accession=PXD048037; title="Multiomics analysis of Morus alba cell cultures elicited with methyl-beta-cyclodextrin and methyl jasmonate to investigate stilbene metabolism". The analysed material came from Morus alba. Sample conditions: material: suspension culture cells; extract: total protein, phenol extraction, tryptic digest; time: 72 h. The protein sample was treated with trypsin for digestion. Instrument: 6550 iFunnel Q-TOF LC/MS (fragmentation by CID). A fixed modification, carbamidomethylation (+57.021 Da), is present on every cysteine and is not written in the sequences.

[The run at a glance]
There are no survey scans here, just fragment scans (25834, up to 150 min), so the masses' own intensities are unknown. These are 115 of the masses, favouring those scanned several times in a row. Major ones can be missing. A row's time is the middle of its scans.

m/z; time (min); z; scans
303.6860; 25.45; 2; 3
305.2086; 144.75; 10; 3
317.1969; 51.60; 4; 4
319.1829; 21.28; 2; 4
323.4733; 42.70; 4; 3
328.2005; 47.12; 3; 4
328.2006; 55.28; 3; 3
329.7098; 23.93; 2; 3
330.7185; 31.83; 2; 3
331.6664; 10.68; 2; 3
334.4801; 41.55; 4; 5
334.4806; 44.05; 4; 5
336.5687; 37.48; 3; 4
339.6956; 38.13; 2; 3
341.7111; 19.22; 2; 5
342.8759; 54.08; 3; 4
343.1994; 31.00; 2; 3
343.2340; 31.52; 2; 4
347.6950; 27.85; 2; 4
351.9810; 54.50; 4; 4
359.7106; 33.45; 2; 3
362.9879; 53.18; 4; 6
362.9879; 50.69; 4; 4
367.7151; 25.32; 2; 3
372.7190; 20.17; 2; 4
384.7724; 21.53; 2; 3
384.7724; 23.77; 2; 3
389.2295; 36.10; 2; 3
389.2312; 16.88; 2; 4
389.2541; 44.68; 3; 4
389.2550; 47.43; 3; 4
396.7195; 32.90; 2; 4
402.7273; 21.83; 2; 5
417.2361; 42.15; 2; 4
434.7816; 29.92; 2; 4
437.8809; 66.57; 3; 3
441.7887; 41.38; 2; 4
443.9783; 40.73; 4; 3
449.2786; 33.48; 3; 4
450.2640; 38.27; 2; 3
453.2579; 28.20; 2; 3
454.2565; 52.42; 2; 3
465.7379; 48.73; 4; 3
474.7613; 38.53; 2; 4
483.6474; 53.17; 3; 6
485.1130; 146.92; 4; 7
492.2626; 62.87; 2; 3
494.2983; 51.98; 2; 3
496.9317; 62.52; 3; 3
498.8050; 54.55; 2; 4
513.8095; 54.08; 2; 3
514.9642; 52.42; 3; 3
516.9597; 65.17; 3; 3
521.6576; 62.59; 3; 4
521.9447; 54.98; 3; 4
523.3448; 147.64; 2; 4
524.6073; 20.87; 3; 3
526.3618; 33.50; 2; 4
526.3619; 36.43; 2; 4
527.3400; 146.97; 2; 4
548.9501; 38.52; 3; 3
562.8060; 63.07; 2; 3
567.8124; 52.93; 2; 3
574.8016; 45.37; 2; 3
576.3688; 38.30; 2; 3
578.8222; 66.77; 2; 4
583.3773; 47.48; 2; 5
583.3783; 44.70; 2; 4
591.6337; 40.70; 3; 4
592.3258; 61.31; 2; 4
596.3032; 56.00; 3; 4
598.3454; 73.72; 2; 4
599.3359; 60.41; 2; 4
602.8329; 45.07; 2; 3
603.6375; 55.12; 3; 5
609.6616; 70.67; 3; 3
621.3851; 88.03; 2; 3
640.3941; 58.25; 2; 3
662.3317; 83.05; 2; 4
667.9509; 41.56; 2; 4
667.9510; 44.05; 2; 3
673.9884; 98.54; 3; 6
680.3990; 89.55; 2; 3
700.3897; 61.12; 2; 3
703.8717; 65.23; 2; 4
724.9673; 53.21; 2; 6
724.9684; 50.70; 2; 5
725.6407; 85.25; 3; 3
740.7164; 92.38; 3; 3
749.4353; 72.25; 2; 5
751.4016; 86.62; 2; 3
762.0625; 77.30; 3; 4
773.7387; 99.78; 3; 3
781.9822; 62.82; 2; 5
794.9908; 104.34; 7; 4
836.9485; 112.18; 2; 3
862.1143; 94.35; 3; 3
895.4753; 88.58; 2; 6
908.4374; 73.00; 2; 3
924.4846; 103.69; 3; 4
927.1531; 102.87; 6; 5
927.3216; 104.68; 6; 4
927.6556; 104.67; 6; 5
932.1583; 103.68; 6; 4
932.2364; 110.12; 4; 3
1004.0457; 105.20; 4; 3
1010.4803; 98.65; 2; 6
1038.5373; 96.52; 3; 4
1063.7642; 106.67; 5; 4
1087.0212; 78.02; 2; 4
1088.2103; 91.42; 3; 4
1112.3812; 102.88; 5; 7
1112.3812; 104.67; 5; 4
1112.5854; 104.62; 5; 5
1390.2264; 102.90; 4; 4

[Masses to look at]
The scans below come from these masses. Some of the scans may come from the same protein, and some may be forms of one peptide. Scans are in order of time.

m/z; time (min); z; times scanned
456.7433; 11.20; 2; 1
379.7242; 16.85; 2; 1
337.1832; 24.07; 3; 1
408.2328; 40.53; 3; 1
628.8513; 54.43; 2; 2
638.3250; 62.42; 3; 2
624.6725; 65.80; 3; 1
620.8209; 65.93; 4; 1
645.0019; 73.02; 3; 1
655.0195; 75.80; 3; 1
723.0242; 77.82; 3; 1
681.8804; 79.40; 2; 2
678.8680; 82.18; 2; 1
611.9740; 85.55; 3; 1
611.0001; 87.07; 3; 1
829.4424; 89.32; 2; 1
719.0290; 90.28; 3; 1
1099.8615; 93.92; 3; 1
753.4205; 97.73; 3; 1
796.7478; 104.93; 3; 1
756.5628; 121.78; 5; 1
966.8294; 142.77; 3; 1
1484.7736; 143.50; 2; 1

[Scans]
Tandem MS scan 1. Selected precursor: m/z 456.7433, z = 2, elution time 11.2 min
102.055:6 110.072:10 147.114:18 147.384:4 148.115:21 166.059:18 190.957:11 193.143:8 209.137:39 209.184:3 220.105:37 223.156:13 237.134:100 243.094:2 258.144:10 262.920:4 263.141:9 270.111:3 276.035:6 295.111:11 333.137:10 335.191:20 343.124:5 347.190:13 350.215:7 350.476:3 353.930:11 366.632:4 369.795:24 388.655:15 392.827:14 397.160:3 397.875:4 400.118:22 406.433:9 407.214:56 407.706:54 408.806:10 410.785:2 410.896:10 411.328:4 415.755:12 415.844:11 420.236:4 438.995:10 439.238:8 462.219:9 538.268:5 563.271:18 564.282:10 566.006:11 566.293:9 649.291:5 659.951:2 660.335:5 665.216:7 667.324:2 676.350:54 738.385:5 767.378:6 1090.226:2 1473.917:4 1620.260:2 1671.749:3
Fragment ions:
147.114,y1
347.190,y3
462.219,y4
563.271,y5
676.350,y6
407.214,y7^2
237.134,b2
350.215,b3
566.293,b5
258.144,y2-H2O
209.137,a2
102.055,immonium E
110.072,immonium H
Call: VHITDAEK
Confidence: 0.99

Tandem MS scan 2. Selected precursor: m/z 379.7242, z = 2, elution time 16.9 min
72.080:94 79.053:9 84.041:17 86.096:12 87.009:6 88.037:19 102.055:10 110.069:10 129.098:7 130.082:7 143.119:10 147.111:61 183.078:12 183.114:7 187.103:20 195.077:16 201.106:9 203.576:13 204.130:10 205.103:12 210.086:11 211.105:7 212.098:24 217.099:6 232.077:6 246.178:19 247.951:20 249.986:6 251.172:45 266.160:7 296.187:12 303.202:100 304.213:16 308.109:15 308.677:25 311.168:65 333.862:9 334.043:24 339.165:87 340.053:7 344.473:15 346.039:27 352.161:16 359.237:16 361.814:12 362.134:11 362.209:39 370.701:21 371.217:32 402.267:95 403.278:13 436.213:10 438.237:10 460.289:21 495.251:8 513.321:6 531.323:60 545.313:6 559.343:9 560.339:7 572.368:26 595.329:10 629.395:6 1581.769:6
Fragment ions:
147.111,y1
246.178,y2
303.202,y3
402.267,y4
251.172,y5^2
572.368,y6
629.395,y7
339.165,b4-H2O
438.237,b5-H2O
495.251,b6-H2O
102.055,a1
371.217,p-NH3^2
72.080,immonium V
Call: EGAVVGVK
Confidence: 0.99

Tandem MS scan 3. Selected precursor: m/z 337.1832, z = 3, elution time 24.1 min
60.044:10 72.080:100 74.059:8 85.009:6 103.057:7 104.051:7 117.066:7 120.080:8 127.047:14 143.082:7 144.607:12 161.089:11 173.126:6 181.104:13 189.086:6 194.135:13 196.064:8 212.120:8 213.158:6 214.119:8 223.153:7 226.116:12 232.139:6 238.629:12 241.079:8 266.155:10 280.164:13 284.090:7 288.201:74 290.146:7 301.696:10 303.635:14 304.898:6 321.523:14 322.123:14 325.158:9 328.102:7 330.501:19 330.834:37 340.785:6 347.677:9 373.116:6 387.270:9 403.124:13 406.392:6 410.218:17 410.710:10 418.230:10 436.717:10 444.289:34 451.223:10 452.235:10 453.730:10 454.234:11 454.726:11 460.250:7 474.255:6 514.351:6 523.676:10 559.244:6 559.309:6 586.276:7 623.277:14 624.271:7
Fragment ions:
288.201,y2
144.607,y2^2
387.270,y3
194.135,y3^2
444.289,y4
559.309,y5
280.164,y5^2
451.223,b4
226.116,b4^2
623.277,b6
303.635,b6-NH3^2
181.104,a2
72.080,immonium V
Call: AHLEN[Deamidated]GVLR
Confidence: 0.55

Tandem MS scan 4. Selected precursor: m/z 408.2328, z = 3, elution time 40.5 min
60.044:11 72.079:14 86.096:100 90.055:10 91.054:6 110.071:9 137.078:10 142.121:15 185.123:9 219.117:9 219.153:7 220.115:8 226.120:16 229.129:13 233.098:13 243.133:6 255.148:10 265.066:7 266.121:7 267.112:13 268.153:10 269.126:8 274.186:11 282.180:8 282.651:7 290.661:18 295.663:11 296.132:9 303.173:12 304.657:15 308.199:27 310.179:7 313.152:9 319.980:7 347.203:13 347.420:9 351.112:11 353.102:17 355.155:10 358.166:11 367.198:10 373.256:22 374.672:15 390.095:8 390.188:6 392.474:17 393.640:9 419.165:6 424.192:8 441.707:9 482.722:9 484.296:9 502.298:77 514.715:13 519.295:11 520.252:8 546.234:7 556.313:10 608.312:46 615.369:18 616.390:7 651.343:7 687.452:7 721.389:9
Fragment ions:
274.186,y2
373.256,y3
502.298,y4
308.199,y5^2
296.132,b3
424.192,b4
608.312,b6
304.657,b6^2
721.389,b7
484.296,y4-H2O
520.252,b5-NH3
60.044,a1
243.133,internal IE
266.121,internal HQ
72.079,immonium V
86.096,immonium L/I
110.071,immonium H
Call: SAHQLAIEVVR
Confidence: 0.90

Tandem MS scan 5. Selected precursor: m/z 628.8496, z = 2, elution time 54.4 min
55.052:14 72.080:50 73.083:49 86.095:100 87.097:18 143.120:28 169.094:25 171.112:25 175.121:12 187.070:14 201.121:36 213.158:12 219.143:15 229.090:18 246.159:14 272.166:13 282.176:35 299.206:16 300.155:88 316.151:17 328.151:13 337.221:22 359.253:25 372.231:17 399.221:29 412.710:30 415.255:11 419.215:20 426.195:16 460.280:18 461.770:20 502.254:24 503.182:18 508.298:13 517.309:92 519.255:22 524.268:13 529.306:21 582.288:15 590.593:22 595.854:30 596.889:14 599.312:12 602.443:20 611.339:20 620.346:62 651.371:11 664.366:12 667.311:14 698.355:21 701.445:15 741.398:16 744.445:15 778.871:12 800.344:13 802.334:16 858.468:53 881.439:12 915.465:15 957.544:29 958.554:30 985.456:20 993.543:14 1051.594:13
Fragment ions:
175.121,y1
246.159,y2
460.280,y4
517.309,y5
744.445,y7
858.468,y8
957.544,y9
187.070,b2
300.155,b3
399.221,b4
881.439,b9-NH3
993.543,b10-H2O
620.346,p-NH3^2
72.080,immonium V
86.095,immonium L/I
87.097,immonium L/I 13C
958.554,y9 13C
Call: ADLVNNLGTIAR
Confidence: 0.99

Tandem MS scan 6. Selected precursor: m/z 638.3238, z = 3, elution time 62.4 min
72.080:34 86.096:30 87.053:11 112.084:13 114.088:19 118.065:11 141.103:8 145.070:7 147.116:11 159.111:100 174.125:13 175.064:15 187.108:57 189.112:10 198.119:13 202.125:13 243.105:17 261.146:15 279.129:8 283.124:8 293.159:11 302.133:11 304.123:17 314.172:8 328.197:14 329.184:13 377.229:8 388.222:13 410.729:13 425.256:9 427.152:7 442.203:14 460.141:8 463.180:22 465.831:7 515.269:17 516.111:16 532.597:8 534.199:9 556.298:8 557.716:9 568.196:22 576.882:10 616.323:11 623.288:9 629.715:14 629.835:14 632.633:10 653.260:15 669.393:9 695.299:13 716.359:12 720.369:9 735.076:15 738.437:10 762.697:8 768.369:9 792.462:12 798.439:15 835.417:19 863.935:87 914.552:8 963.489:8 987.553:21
Fragment ions:
425.256,y3
556.298,y4
669.393,y5
798.439,y6
835.417,y15^2
863.935,y16^2
187.108,b2
159.111,a2
72.080,immonium V
86.096,immonium L/I
Call: SVGGSSLNDGQIELMLHR
Confidence: 0.90

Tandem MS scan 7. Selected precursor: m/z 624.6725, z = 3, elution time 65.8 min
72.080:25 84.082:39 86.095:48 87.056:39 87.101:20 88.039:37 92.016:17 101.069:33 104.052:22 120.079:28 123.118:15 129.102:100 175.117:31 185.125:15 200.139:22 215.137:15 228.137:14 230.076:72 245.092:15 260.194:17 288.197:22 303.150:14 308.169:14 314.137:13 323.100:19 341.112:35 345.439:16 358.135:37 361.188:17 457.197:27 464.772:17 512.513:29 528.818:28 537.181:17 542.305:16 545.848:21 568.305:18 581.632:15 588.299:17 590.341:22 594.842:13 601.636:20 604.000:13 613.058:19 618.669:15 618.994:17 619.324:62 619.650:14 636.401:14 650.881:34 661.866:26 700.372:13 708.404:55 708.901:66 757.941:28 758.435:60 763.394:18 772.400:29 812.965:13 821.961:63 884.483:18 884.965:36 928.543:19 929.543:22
Fragment ions:
175.117,y1
288.197,y2
928.543,y8
464.772,y8^2
528.818,y9^2
650.881,y11^2
708.404,y12^2
757.941,y13^2
821.961,y14^2
230.076,b2
358.135,b3
457.197,b4
812.965,y14-H2O^2
341.112,b3-NH3
87.056,a1
618.669,p-H2O^3
618.994,p-NH3^3
72.080,immonium V
84.082,immonium K-NH3
86.095,immonium L/I
88.039,immonium D
101.069,immonium Q
104.052,immonium M
708.901,y12^2 13C
929.543,y8 13C
Call: NDQVDLMKPDTTIILR
Confidence: 0.90

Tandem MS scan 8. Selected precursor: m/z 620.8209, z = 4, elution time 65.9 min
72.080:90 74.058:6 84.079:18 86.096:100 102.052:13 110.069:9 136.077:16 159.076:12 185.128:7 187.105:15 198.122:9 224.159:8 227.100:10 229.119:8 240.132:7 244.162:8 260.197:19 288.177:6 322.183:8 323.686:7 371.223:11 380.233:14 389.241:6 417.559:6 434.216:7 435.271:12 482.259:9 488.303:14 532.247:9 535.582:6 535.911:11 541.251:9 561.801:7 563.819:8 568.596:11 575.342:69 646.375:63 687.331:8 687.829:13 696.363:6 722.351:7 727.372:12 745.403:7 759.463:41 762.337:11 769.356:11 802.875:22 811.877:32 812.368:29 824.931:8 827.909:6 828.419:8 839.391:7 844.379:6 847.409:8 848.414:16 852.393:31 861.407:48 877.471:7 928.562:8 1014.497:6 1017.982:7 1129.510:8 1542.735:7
Fragment ions:
260.197,y2
389.241,y3
488.303,y4
575.342,y5
288.177,y5^2
646.375,y6
323.686,y6^2
759.463,y7
380.233,y7^2
185.128,b2
322.183,b3
435.271,b4
727.372,b6
828.419,b7
1014.497,b9
1129.510,b10
811.877,b14^2
861.407,b15^2
371.223,y3-H2O
434.216,b8-H2O^2
802.875,b14-H2O^2
852.393,b15-H2O^2
159.076,internal TG
229.119,internal VE
72.080,immonium V
86.096,immonium L/I
110.069,immonium H
136.077,immonium Y
Call: LAHLYETGEDKDYSVLASVELK
Confidence: 0.99

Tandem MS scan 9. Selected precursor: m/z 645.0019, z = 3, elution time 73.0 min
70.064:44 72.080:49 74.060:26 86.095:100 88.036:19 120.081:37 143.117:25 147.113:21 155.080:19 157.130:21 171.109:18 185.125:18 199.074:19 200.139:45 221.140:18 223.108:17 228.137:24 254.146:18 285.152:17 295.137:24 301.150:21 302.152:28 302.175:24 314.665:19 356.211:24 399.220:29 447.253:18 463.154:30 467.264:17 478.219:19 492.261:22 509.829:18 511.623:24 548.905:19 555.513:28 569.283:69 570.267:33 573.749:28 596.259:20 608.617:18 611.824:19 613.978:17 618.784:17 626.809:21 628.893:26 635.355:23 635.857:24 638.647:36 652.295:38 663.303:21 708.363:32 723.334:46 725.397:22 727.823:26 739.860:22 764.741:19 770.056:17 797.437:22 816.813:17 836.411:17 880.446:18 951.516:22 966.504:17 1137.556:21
Fragment ions:
147.113,y1
74.060,y1^2
652.295,y6
723.334,y7
836.411,y8
1137.556,y11
569.283,y11^2
228.137,b2
725.397,b7
302.175,y3-NH3
708.363,b7-NH3
200.139,a2
302.152,internal PGF
70.064,immonium P
72.080,immonium V
86.095,immonium L/I
120.081,immonium F
Call: NINVNAVAPGFIASDMTAK
Confidence: 0.90

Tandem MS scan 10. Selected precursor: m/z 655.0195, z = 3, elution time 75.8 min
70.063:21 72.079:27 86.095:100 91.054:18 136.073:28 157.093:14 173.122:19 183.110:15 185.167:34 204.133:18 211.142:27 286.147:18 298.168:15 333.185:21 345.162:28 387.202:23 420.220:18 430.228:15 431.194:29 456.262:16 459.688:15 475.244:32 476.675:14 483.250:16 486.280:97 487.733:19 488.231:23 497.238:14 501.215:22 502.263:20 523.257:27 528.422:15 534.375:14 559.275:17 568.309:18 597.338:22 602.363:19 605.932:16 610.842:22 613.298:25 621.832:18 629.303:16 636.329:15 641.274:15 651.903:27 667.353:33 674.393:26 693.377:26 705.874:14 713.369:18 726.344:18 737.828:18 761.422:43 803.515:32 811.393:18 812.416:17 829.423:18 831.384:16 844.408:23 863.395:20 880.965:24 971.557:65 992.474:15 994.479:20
Fragment ions:
674.393,y5
761.422,y6
971.557,y8
486.280,y8^2
629.303,b5
829.423,b7
992.474,b8
487.733,b8-H2O^2
488.231,b8-NH3^2
636.329,b11-H2O^2
387.202,internal SLW
597.338,internal PISLW
70.063,immonium P
72.079,immonium V
86.095,immonium L/I
136.073,immonium Y
Call: KHSEFISYPISLWVEK
Confidence: 0.90

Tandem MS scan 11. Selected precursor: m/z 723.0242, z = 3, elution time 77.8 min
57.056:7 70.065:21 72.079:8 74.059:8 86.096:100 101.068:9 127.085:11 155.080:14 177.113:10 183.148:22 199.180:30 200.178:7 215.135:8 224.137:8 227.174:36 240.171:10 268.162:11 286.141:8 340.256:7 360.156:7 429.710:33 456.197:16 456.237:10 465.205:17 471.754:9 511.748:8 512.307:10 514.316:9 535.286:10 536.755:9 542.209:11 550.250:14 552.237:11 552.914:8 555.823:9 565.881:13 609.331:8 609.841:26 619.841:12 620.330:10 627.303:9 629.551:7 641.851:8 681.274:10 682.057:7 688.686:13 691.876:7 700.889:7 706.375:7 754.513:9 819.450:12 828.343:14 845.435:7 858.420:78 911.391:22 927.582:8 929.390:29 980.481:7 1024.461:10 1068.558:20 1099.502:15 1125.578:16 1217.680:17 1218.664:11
Fragment ions:
74.059,y1^2
858.420,y8
429.710,y8^2
1068.558,y10
1125.578,y11
619.841,y12^2
552.237,b5
681.274,b6
828.343,b7
929.390,b8
465.205,b8^2
1099.502,b10
550.250,b10^2
911.391,b8-H2O
456.197,b8-H2O^2
1024.461,b9-H2O
127.085,internal GP-CO
155.080,internal GP
215.135,internal TI
268.162,internal IGP
542.209,internal PVDDD
70.065,immonium P
72.079,immonium V
86.096,immonium L/I
Call: DHAEVEFTIGPIPVDDDIGK
Confidence: 0.90

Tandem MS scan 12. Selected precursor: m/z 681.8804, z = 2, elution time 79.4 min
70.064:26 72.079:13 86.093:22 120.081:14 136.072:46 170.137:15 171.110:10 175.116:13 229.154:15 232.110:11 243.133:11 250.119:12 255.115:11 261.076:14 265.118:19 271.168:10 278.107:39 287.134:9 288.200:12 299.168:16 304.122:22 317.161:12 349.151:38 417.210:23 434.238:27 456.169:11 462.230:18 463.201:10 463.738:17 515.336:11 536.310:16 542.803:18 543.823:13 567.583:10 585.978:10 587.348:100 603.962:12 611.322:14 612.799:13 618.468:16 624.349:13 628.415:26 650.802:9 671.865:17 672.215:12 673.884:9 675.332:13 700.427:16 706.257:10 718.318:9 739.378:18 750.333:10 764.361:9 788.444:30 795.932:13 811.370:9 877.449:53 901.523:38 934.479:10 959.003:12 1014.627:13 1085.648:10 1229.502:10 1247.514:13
Fragment ions:
175.116,y1
288.200,y2
515.336,y5
628.415,y6
788.444,y7
901.523,y8
1014.627,y9
1085.648,y10
349.151,b3
462.230,b4
718.318,b6-NH3
250.119,a2
434.238,a4
72.079,immonium V
Call: YNAILCIGAVIR
Confidence: 0.99

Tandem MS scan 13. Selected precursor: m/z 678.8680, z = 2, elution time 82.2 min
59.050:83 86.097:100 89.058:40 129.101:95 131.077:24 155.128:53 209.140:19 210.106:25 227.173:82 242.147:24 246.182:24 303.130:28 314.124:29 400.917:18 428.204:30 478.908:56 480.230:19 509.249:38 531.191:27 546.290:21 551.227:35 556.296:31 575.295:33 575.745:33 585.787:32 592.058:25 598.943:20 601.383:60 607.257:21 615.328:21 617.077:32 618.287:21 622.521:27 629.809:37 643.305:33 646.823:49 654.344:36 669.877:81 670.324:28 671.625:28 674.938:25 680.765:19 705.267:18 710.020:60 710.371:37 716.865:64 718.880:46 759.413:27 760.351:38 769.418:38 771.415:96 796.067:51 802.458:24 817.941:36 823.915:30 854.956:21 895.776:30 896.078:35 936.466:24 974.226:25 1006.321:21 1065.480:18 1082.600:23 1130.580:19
Fragment ions:
246.182,y2
1130.580,y10
227.173,b2
710.371,b6
129.101,y1-H2O
669.877,p-H2O^2
86.097,immonium L/I
Call: LLTHNMLSSNVK
Confidence: 0.85

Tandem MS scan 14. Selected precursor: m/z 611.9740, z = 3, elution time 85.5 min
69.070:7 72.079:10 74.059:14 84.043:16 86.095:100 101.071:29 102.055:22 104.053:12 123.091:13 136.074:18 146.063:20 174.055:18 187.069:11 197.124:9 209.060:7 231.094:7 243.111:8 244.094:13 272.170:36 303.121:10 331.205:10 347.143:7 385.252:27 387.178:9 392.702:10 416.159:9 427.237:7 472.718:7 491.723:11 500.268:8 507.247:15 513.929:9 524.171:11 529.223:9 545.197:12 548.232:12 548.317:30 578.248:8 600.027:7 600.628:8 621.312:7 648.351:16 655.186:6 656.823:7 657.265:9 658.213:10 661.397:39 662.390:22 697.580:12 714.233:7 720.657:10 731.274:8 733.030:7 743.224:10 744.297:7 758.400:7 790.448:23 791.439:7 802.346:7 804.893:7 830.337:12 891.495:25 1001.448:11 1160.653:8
Fragment ions:
272.170,y2
385.252,y3
548.317,y4
661.397,y5
331.205,y5^2
790.448,y6
891.495,y7
1160.653,y10
174.055,b1
416.159,b3
545.197,b4
731.274,b6
830.337,b7
758.400,y13-NH3^2
714.233,b6-NH3
146.063,a1
187.069,internal EG
231.094,internal TE
507.247,internal TELY
72.079,immonium V
74.059,immonium T
84.043,immonium E-H2O
86.095,immonium L/I
101.071,immonium Q
102.055,immonium E
104.053,immonium M
136.074,immonium Y
Call: [Acetyl]-MQNEEGVITELYIPR
Confidence: 0.99

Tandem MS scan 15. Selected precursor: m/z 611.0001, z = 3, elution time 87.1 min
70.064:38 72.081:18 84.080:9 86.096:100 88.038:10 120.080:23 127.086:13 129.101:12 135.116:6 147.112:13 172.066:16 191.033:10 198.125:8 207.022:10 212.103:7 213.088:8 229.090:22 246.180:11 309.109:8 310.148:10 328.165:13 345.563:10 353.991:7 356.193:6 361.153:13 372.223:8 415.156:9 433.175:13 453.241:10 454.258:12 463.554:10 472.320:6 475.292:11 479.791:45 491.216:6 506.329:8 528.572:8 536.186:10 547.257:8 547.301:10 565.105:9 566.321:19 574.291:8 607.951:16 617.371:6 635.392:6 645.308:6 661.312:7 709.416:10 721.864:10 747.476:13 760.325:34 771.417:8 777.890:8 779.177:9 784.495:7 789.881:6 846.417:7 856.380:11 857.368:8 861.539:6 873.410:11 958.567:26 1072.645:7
Fragment ions:
147.112,y1
246.180,y2
506.329,y4
747.476,y6
958.567,y8
479.791,y8^2
229.090,b2
328.165,b3
491.216,b4
645.308,b6
760.325,b7
873.410,b8
129.101,y1-H2O
617.371,y5-NH3
310.148,b3-H2O
856.380,b8-NH3
212.103,internal PN
213.088,internal PD
356.193,internal NLQ
453.241,internal PNLQ
70.064,immonium P
72.081,immonium V
84.080,immonium K-NH3
86.096,immonium L/I
88.038,immonium D
120.080,immonium F
Call: NNVYGPDIPNLQLFVK
Confidence: 0.99

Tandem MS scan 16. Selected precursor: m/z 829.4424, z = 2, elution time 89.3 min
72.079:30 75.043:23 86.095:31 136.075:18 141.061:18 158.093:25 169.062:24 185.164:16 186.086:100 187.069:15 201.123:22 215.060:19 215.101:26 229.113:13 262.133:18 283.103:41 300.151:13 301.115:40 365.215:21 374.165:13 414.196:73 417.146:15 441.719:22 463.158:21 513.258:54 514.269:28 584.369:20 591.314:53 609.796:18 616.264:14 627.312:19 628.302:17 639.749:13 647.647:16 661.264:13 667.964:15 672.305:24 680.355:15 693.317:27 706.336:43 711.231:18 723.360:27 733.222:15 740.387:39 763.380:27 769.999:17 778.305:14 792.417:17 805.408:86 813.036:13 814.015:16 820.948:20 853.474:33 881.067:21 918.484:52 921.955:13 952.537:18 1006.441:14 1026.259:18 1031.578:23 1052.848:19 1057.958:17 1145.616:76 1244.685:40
Fragment ions: no ion series assigned
Call: unidentified

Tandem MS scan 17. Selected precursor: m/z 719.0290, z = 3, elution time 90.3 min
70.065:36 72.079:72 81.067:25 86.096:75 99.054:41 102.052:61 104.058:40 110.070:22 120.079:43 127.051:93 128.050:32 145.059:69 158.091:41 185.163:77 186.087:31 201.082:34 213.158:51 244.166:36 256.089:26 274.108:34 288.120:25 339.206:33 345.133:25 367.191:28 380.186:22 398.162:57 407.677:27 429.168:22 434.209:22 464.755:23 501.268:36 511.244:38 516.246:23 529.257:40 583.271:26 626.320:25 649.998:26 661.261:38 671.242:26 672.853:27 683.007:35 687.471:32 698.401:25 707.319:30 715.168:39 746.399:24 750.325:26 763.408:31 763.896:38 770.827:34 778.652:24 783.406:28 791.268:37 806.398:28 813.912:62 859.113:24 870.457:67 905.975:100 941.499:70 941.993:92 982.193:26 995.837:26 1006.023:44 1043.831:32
Fragment ions:
763.408,y13^2
813.912,y14^2
870.457,y15^2
905.975,y16^2
941.499,y17^2
1006.023,y18^2
145.059,b2
274.108,b3
529.257,b6
127.051,b2-H2O
256.089,b3-H2O
398.162,b5-H2O
511.244,b6-H2O
501.268,a6
288.120,internal SEA
86.096,immonium L/I
110.070,immonium H
120.079,immonium F
941.993,y17^2 13C
Call: GSEAALTAIEMASLFEHHLK
Confidence: 0.90

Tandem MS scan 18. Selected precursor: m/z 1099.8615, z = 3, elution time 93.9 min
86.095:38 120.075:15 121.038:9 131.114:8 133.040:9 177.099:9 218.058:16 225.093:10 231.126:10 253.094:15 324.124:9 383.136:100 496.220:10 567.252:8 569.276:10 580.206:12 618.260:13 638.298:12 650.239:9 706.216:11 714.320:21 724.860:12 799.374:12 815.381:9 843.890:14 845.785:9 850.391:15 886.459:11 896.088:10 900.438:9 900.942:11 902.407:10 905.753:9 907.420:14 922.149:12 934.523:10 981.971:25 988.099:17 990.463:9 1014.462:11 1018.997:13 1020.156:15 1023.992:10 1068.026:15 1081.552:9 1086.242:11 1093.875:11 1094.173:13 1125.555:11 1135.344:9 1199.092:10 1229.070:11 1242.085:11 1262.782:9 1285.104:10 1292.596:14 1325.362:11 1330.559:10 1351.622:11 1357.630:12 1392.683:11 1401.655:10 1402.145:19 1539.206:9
Fragment ions:
383.136,y3
496.220,y4
567.252,y5
714.320,y6
815.381,y7
902.407,y8
253.094,b2
324.124,b3
638.298,b6
843.890,b16^2
900.438,b17^2
981.971,b18^2
1242.085,b23^2
1292.596,b24^2
1401.655,b26^2
1023.992,b19-NH3^2
1357.630,b25-NH3^2
1094.173,p-NH3^3
218.058,internal CG
86.095,immonium L/I
900.942,b17^2 13C
1402.145,b26^2 13C
Call: DHASVQINVGHLDENGIYTGQFSTFALCGF
Confidence: 0.90

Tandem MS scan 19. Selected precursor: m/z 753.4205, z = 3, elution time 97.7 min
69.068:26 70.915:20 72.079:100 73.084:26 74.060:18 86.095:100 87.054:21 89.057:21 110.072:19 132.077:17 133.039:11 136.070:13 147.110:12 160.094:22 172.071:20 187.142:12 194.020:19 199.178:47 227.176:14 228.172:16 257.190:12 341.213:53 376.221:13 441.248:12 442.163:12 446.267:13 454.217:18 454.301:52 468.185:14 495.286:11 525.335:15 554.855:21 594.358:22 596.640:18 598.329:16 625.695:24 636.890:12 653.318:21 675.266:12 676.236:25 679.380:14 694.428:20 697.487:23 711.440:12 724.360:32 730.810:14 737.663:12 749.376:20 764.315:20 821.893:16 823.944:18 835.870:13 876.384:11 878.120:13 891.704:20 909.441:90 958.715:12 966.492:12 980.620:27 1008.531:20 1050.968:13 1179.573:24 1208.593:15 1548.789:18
Fragment ions:
147.110,y1
74.060,y1^2
376.221,y4
653.318,y6
724.360,y7
909.441,y9
1008.531,y10
1179.573,y12
823.944,y17^2
227.176,b2
341.213,b3
454.301,b4
525.335,b5
711.440,b7
980.620,b10
594.358,b6-H2O
199.178,a2
172.071,internal GN
72.079,immonium V
86.095,immonium L/I
87.054,immonium N
Call: IINIASVVGLVGNVGQANYSAAK
Confidence: 0.99

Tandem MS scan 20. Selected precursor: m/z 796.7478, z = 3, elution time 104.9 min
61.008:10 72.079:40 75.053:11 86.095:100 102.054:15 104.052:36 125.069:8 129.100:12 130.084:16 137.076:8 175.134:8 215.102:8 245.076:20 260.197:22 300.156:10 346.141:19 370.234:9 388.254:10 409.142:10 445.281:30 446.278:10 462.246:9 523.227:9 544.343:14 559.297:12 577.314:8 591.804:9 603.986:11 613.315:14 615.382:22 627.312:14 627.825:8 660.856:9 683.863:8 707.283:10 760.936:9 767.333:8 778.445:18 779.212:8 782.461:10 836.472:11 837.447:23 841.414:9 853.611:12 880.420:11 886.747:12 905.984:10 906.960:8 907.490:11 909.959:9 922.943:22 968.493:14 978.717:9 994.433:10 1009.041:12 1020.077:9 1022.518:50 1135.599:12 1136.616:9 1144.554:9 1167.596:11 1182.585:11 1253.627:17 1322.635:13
Fragment ions:
260.197,y2
388.254,y3
445.281,y4
544.343,y5
615.382,y6
778.445,y7
907.490,y8
1022.518,y9
1135.599,y10
837.447,b7
968.493,b8
1182.585,b10
591.804,b10^2
1253.627,b11
627.312,b11^2
683.863,b12^2
922.943,b16^2
130.084,y1-NH3
841.414,y15-NH3^2
559.297,b5-H2O
215.102,internal VD
245.076,internal DE
300.156,internal DAI
346.141,internal MVD
72.079,immonium V
86.095,immonium L/I
102.054,immonium E
104.052,immonium M
Call: KGYEVLFMVDAIDEYAVGQLK
Confidence: 0.99

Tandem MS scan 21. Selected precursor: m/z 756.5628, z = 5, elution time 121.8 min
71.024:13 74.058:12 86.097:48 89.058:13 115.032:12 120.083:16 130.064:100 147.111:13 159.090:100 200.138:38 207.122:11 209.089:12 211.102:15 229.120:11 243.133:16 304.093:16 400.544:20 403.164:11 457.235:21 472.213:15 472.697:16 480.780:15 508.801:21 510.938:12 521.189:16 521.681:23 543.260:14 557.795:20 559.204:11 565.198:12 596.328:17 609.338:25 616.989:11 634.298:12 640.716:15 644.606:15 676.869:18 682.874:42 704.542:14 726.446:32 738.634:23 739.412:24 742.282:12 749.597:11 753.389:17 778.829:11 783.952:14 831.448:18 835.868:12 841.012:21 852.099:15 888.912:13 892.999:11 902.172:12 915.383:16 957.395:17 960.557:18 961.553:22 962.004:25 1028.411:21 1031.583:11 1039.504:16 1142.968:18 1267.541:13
Fragment ions: no ion series assigned
Call: not identified

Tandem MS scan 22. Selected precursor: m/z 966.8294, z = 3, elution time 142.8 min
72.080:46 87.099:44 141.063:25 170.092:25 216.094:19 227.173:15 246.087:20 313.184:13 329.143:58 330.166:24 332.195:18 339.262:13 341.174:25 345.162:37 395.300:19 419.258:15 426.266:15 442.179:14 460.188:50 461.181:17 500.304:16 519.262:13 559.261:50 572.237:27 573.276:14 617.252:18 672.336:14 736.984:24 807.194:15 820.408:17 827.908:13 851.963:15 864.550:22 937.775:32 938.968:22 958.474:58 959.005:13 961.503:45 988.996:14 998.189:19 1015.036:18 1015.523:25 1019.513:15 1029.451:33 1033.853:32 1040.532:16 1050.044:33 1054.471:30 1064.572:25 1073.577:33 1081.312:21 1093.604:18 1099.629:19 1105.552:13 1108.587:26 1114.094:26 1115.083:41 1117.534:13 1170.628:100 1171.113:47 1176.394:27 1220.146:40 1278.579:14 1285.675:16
Fragment ions: no ion series assigned
Call: none found

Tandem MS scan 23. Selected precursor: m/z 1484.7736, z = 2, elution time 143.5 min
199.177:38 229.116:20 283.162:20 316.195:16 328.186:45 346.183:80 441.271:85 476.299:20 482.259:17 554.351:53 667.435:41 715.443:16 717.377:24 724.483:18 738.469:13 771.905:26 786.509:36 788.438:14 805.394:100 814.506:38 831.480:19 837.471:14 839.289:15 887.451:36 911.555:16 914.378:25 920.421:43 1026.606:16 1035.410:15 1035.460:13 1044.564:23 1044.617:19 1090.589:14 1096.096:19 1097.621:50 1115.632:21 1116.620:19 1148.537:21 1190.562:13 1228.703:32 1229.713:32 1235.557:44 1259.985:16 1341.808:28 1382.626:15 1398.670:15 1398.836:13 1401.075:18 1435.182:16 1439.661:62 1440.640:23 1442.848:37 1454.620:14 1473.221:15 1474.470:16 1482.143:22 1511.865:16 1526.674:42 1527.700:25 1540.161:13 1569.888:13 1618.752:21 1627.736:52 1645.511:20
Fragment ions:
346.183,y3
805.394,y7
920.421,y8
1035.460,y9
1148.537,y10
1235.557,y11
1382.626,y12
1439.661,y13
1526.674,y14
1627.736,y15
229.116,b2
328.186,b3
441.271,b4
554.351,b5
667.435,b6
814.506,b7
1044.617,b9
1115.632,b10
1228.703,b11
1341.808,b12
1442.848,b13
1026.606,b9-H2O
1097.621,b10-H2O
1511.865,b14-H2O
786.509,a7
1229.713,b11 13C
Call: DLVLLLFETALLTSGFSLDDPNTFGNR
Confidence: 0.99

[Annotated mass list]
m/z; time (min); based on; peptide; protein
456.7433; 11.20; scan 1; VHITDAEK; alpha-D-xyloside xylohydrolase (W9SB70)
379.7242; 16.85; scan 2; EGAVVGVK; Cysteine proteinase RD21a (W9RJD1)
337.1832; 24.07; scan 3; AHLEN[Deamidated]GVLR (uncertain); SHSP domain-containing protein (W9QR81), if the peptide is right
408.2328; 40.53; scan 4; SAHQLAIEVVR; Sulfite reductase [ferredoxin], chloroplastic (W9RR24)
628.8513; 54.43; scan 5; ADLVNNLGTIAR; Heat shock cognate protein 80 (W9RXY8)
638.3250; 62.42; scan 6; SVGGSSLNDGQIELMLHR; alpha-mannosidase (W9R0T3)
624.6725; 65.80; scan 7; NDQVDLMKPDTTIILR; Single-stranded DNA binding protein Ssb-like OB fold domain-containing protein (W9R7A6)
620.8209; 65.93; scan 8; LAHLYETGEDKDYSVLASVELK; alpha-mannosidase (W9R0T3)
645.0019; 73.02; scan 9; NINVNAVAPGFIASDMTAK; 3-oxoacyl-[acyl-carrier-protein] reductase (W9RYU2)
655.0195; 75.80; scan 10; KHSEFISYPISLWVEK; Heat shock cognate protein 80 (W9RXY8)
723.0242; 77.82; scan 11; DHAEVEFTIGPIPVDDDIGK; alpha-mannosidase (W9R0T3)
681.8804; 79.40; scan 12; YNAILCIGAVIR; 6,7-dimethyl-8-ribityllumazine synthase, chloroplastic (W9SAX0)
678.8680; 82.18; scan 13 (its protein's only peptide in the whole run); LLTHNMLSSNVK; TRM112-like protein (W9RVB7) (rests on one peptide)
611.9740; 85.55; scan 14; [Acetyl]-MQNEEGVITELYIPR; 40S ribosomal protein S21 (W9R6P8)
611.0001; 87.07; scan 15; NNVYGPDIPNLQLFVK; alpha-D-xyloside xylohydrolase (W9SB70)
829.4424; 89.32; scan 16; unknown; -
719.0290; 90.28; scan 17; GSEAALTAIEMASLFEHHLK; 6,7-dimethyl-8-ribityllumazine synthase, chloroplastic (W9SAX0)
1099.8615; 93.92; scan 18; DHASVQINVGHLDENGIYTGQFSTFALCGF; 40S ribosomal protein S21 (W9R6P8)
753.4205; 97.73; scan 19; IINIASVVGLVGNVGQANYSAAK; a variant or close relative of 3-oxoacyl-[acyl-carrier-protein] reductase (W9RYU2)
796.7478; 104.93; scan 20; KGYEVLFMVDAIDEYAVGQLK; Heat shock cognate protein 80 (W9RXY8)
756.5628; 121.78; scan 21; unknown; -
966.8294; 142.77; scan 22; unknown; -
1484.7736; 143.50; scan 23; DLVLLLFETALLTSGFSLDDPNTFGNR; Heat shock cognate protein 80 (W9RXY8)

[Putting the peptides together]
- Scans 1 and 15: 2 peptides of alpha-D-xyloside xylohydrolase (L484_014667, W9SB70, Morus notabilis). These scans cover residues 61-76 and 85-92 of its 932 residues.
- Scans 5, 10, 20 and 23: 4 peptides of Heat shock cognate protein 80 (L484_020213, W9RXY8, Morus notabilis). These scans cover residues 88-99, 197-212, 485-505 and 632-658 of its 732 residues.
- Scans 6, 8 and 11: 3 peptides of alpha-mannosidase (L484_008682, W9R0T3, Morus notabilis). These scans cover residues 578-597, 668-685 and 793-814 of its 891 residues.
- Scans 9 and 19: 2 peptides of 3-oxoacyl-[acyl-carrier-protein] reductase (L484_006908, W9RYU2, Morus notabilis) or of its close relatives.
- Scans 12 and 17: 2 peptides of 6,7-dimethyl-8-ribityllumazine synthase, chloroplastic (L484_013818, W9SAX0, Morus notabilis). These scans cover residues 558-569 and 622-641 of its 641 residues.
- Scans 14 and 18: 2 peptides of 40S ribosomal protein S21 (L484_023537, W9R6P8, Morus notabilis). These scans cover residues 1-15 and 28-57 of its 82 residues.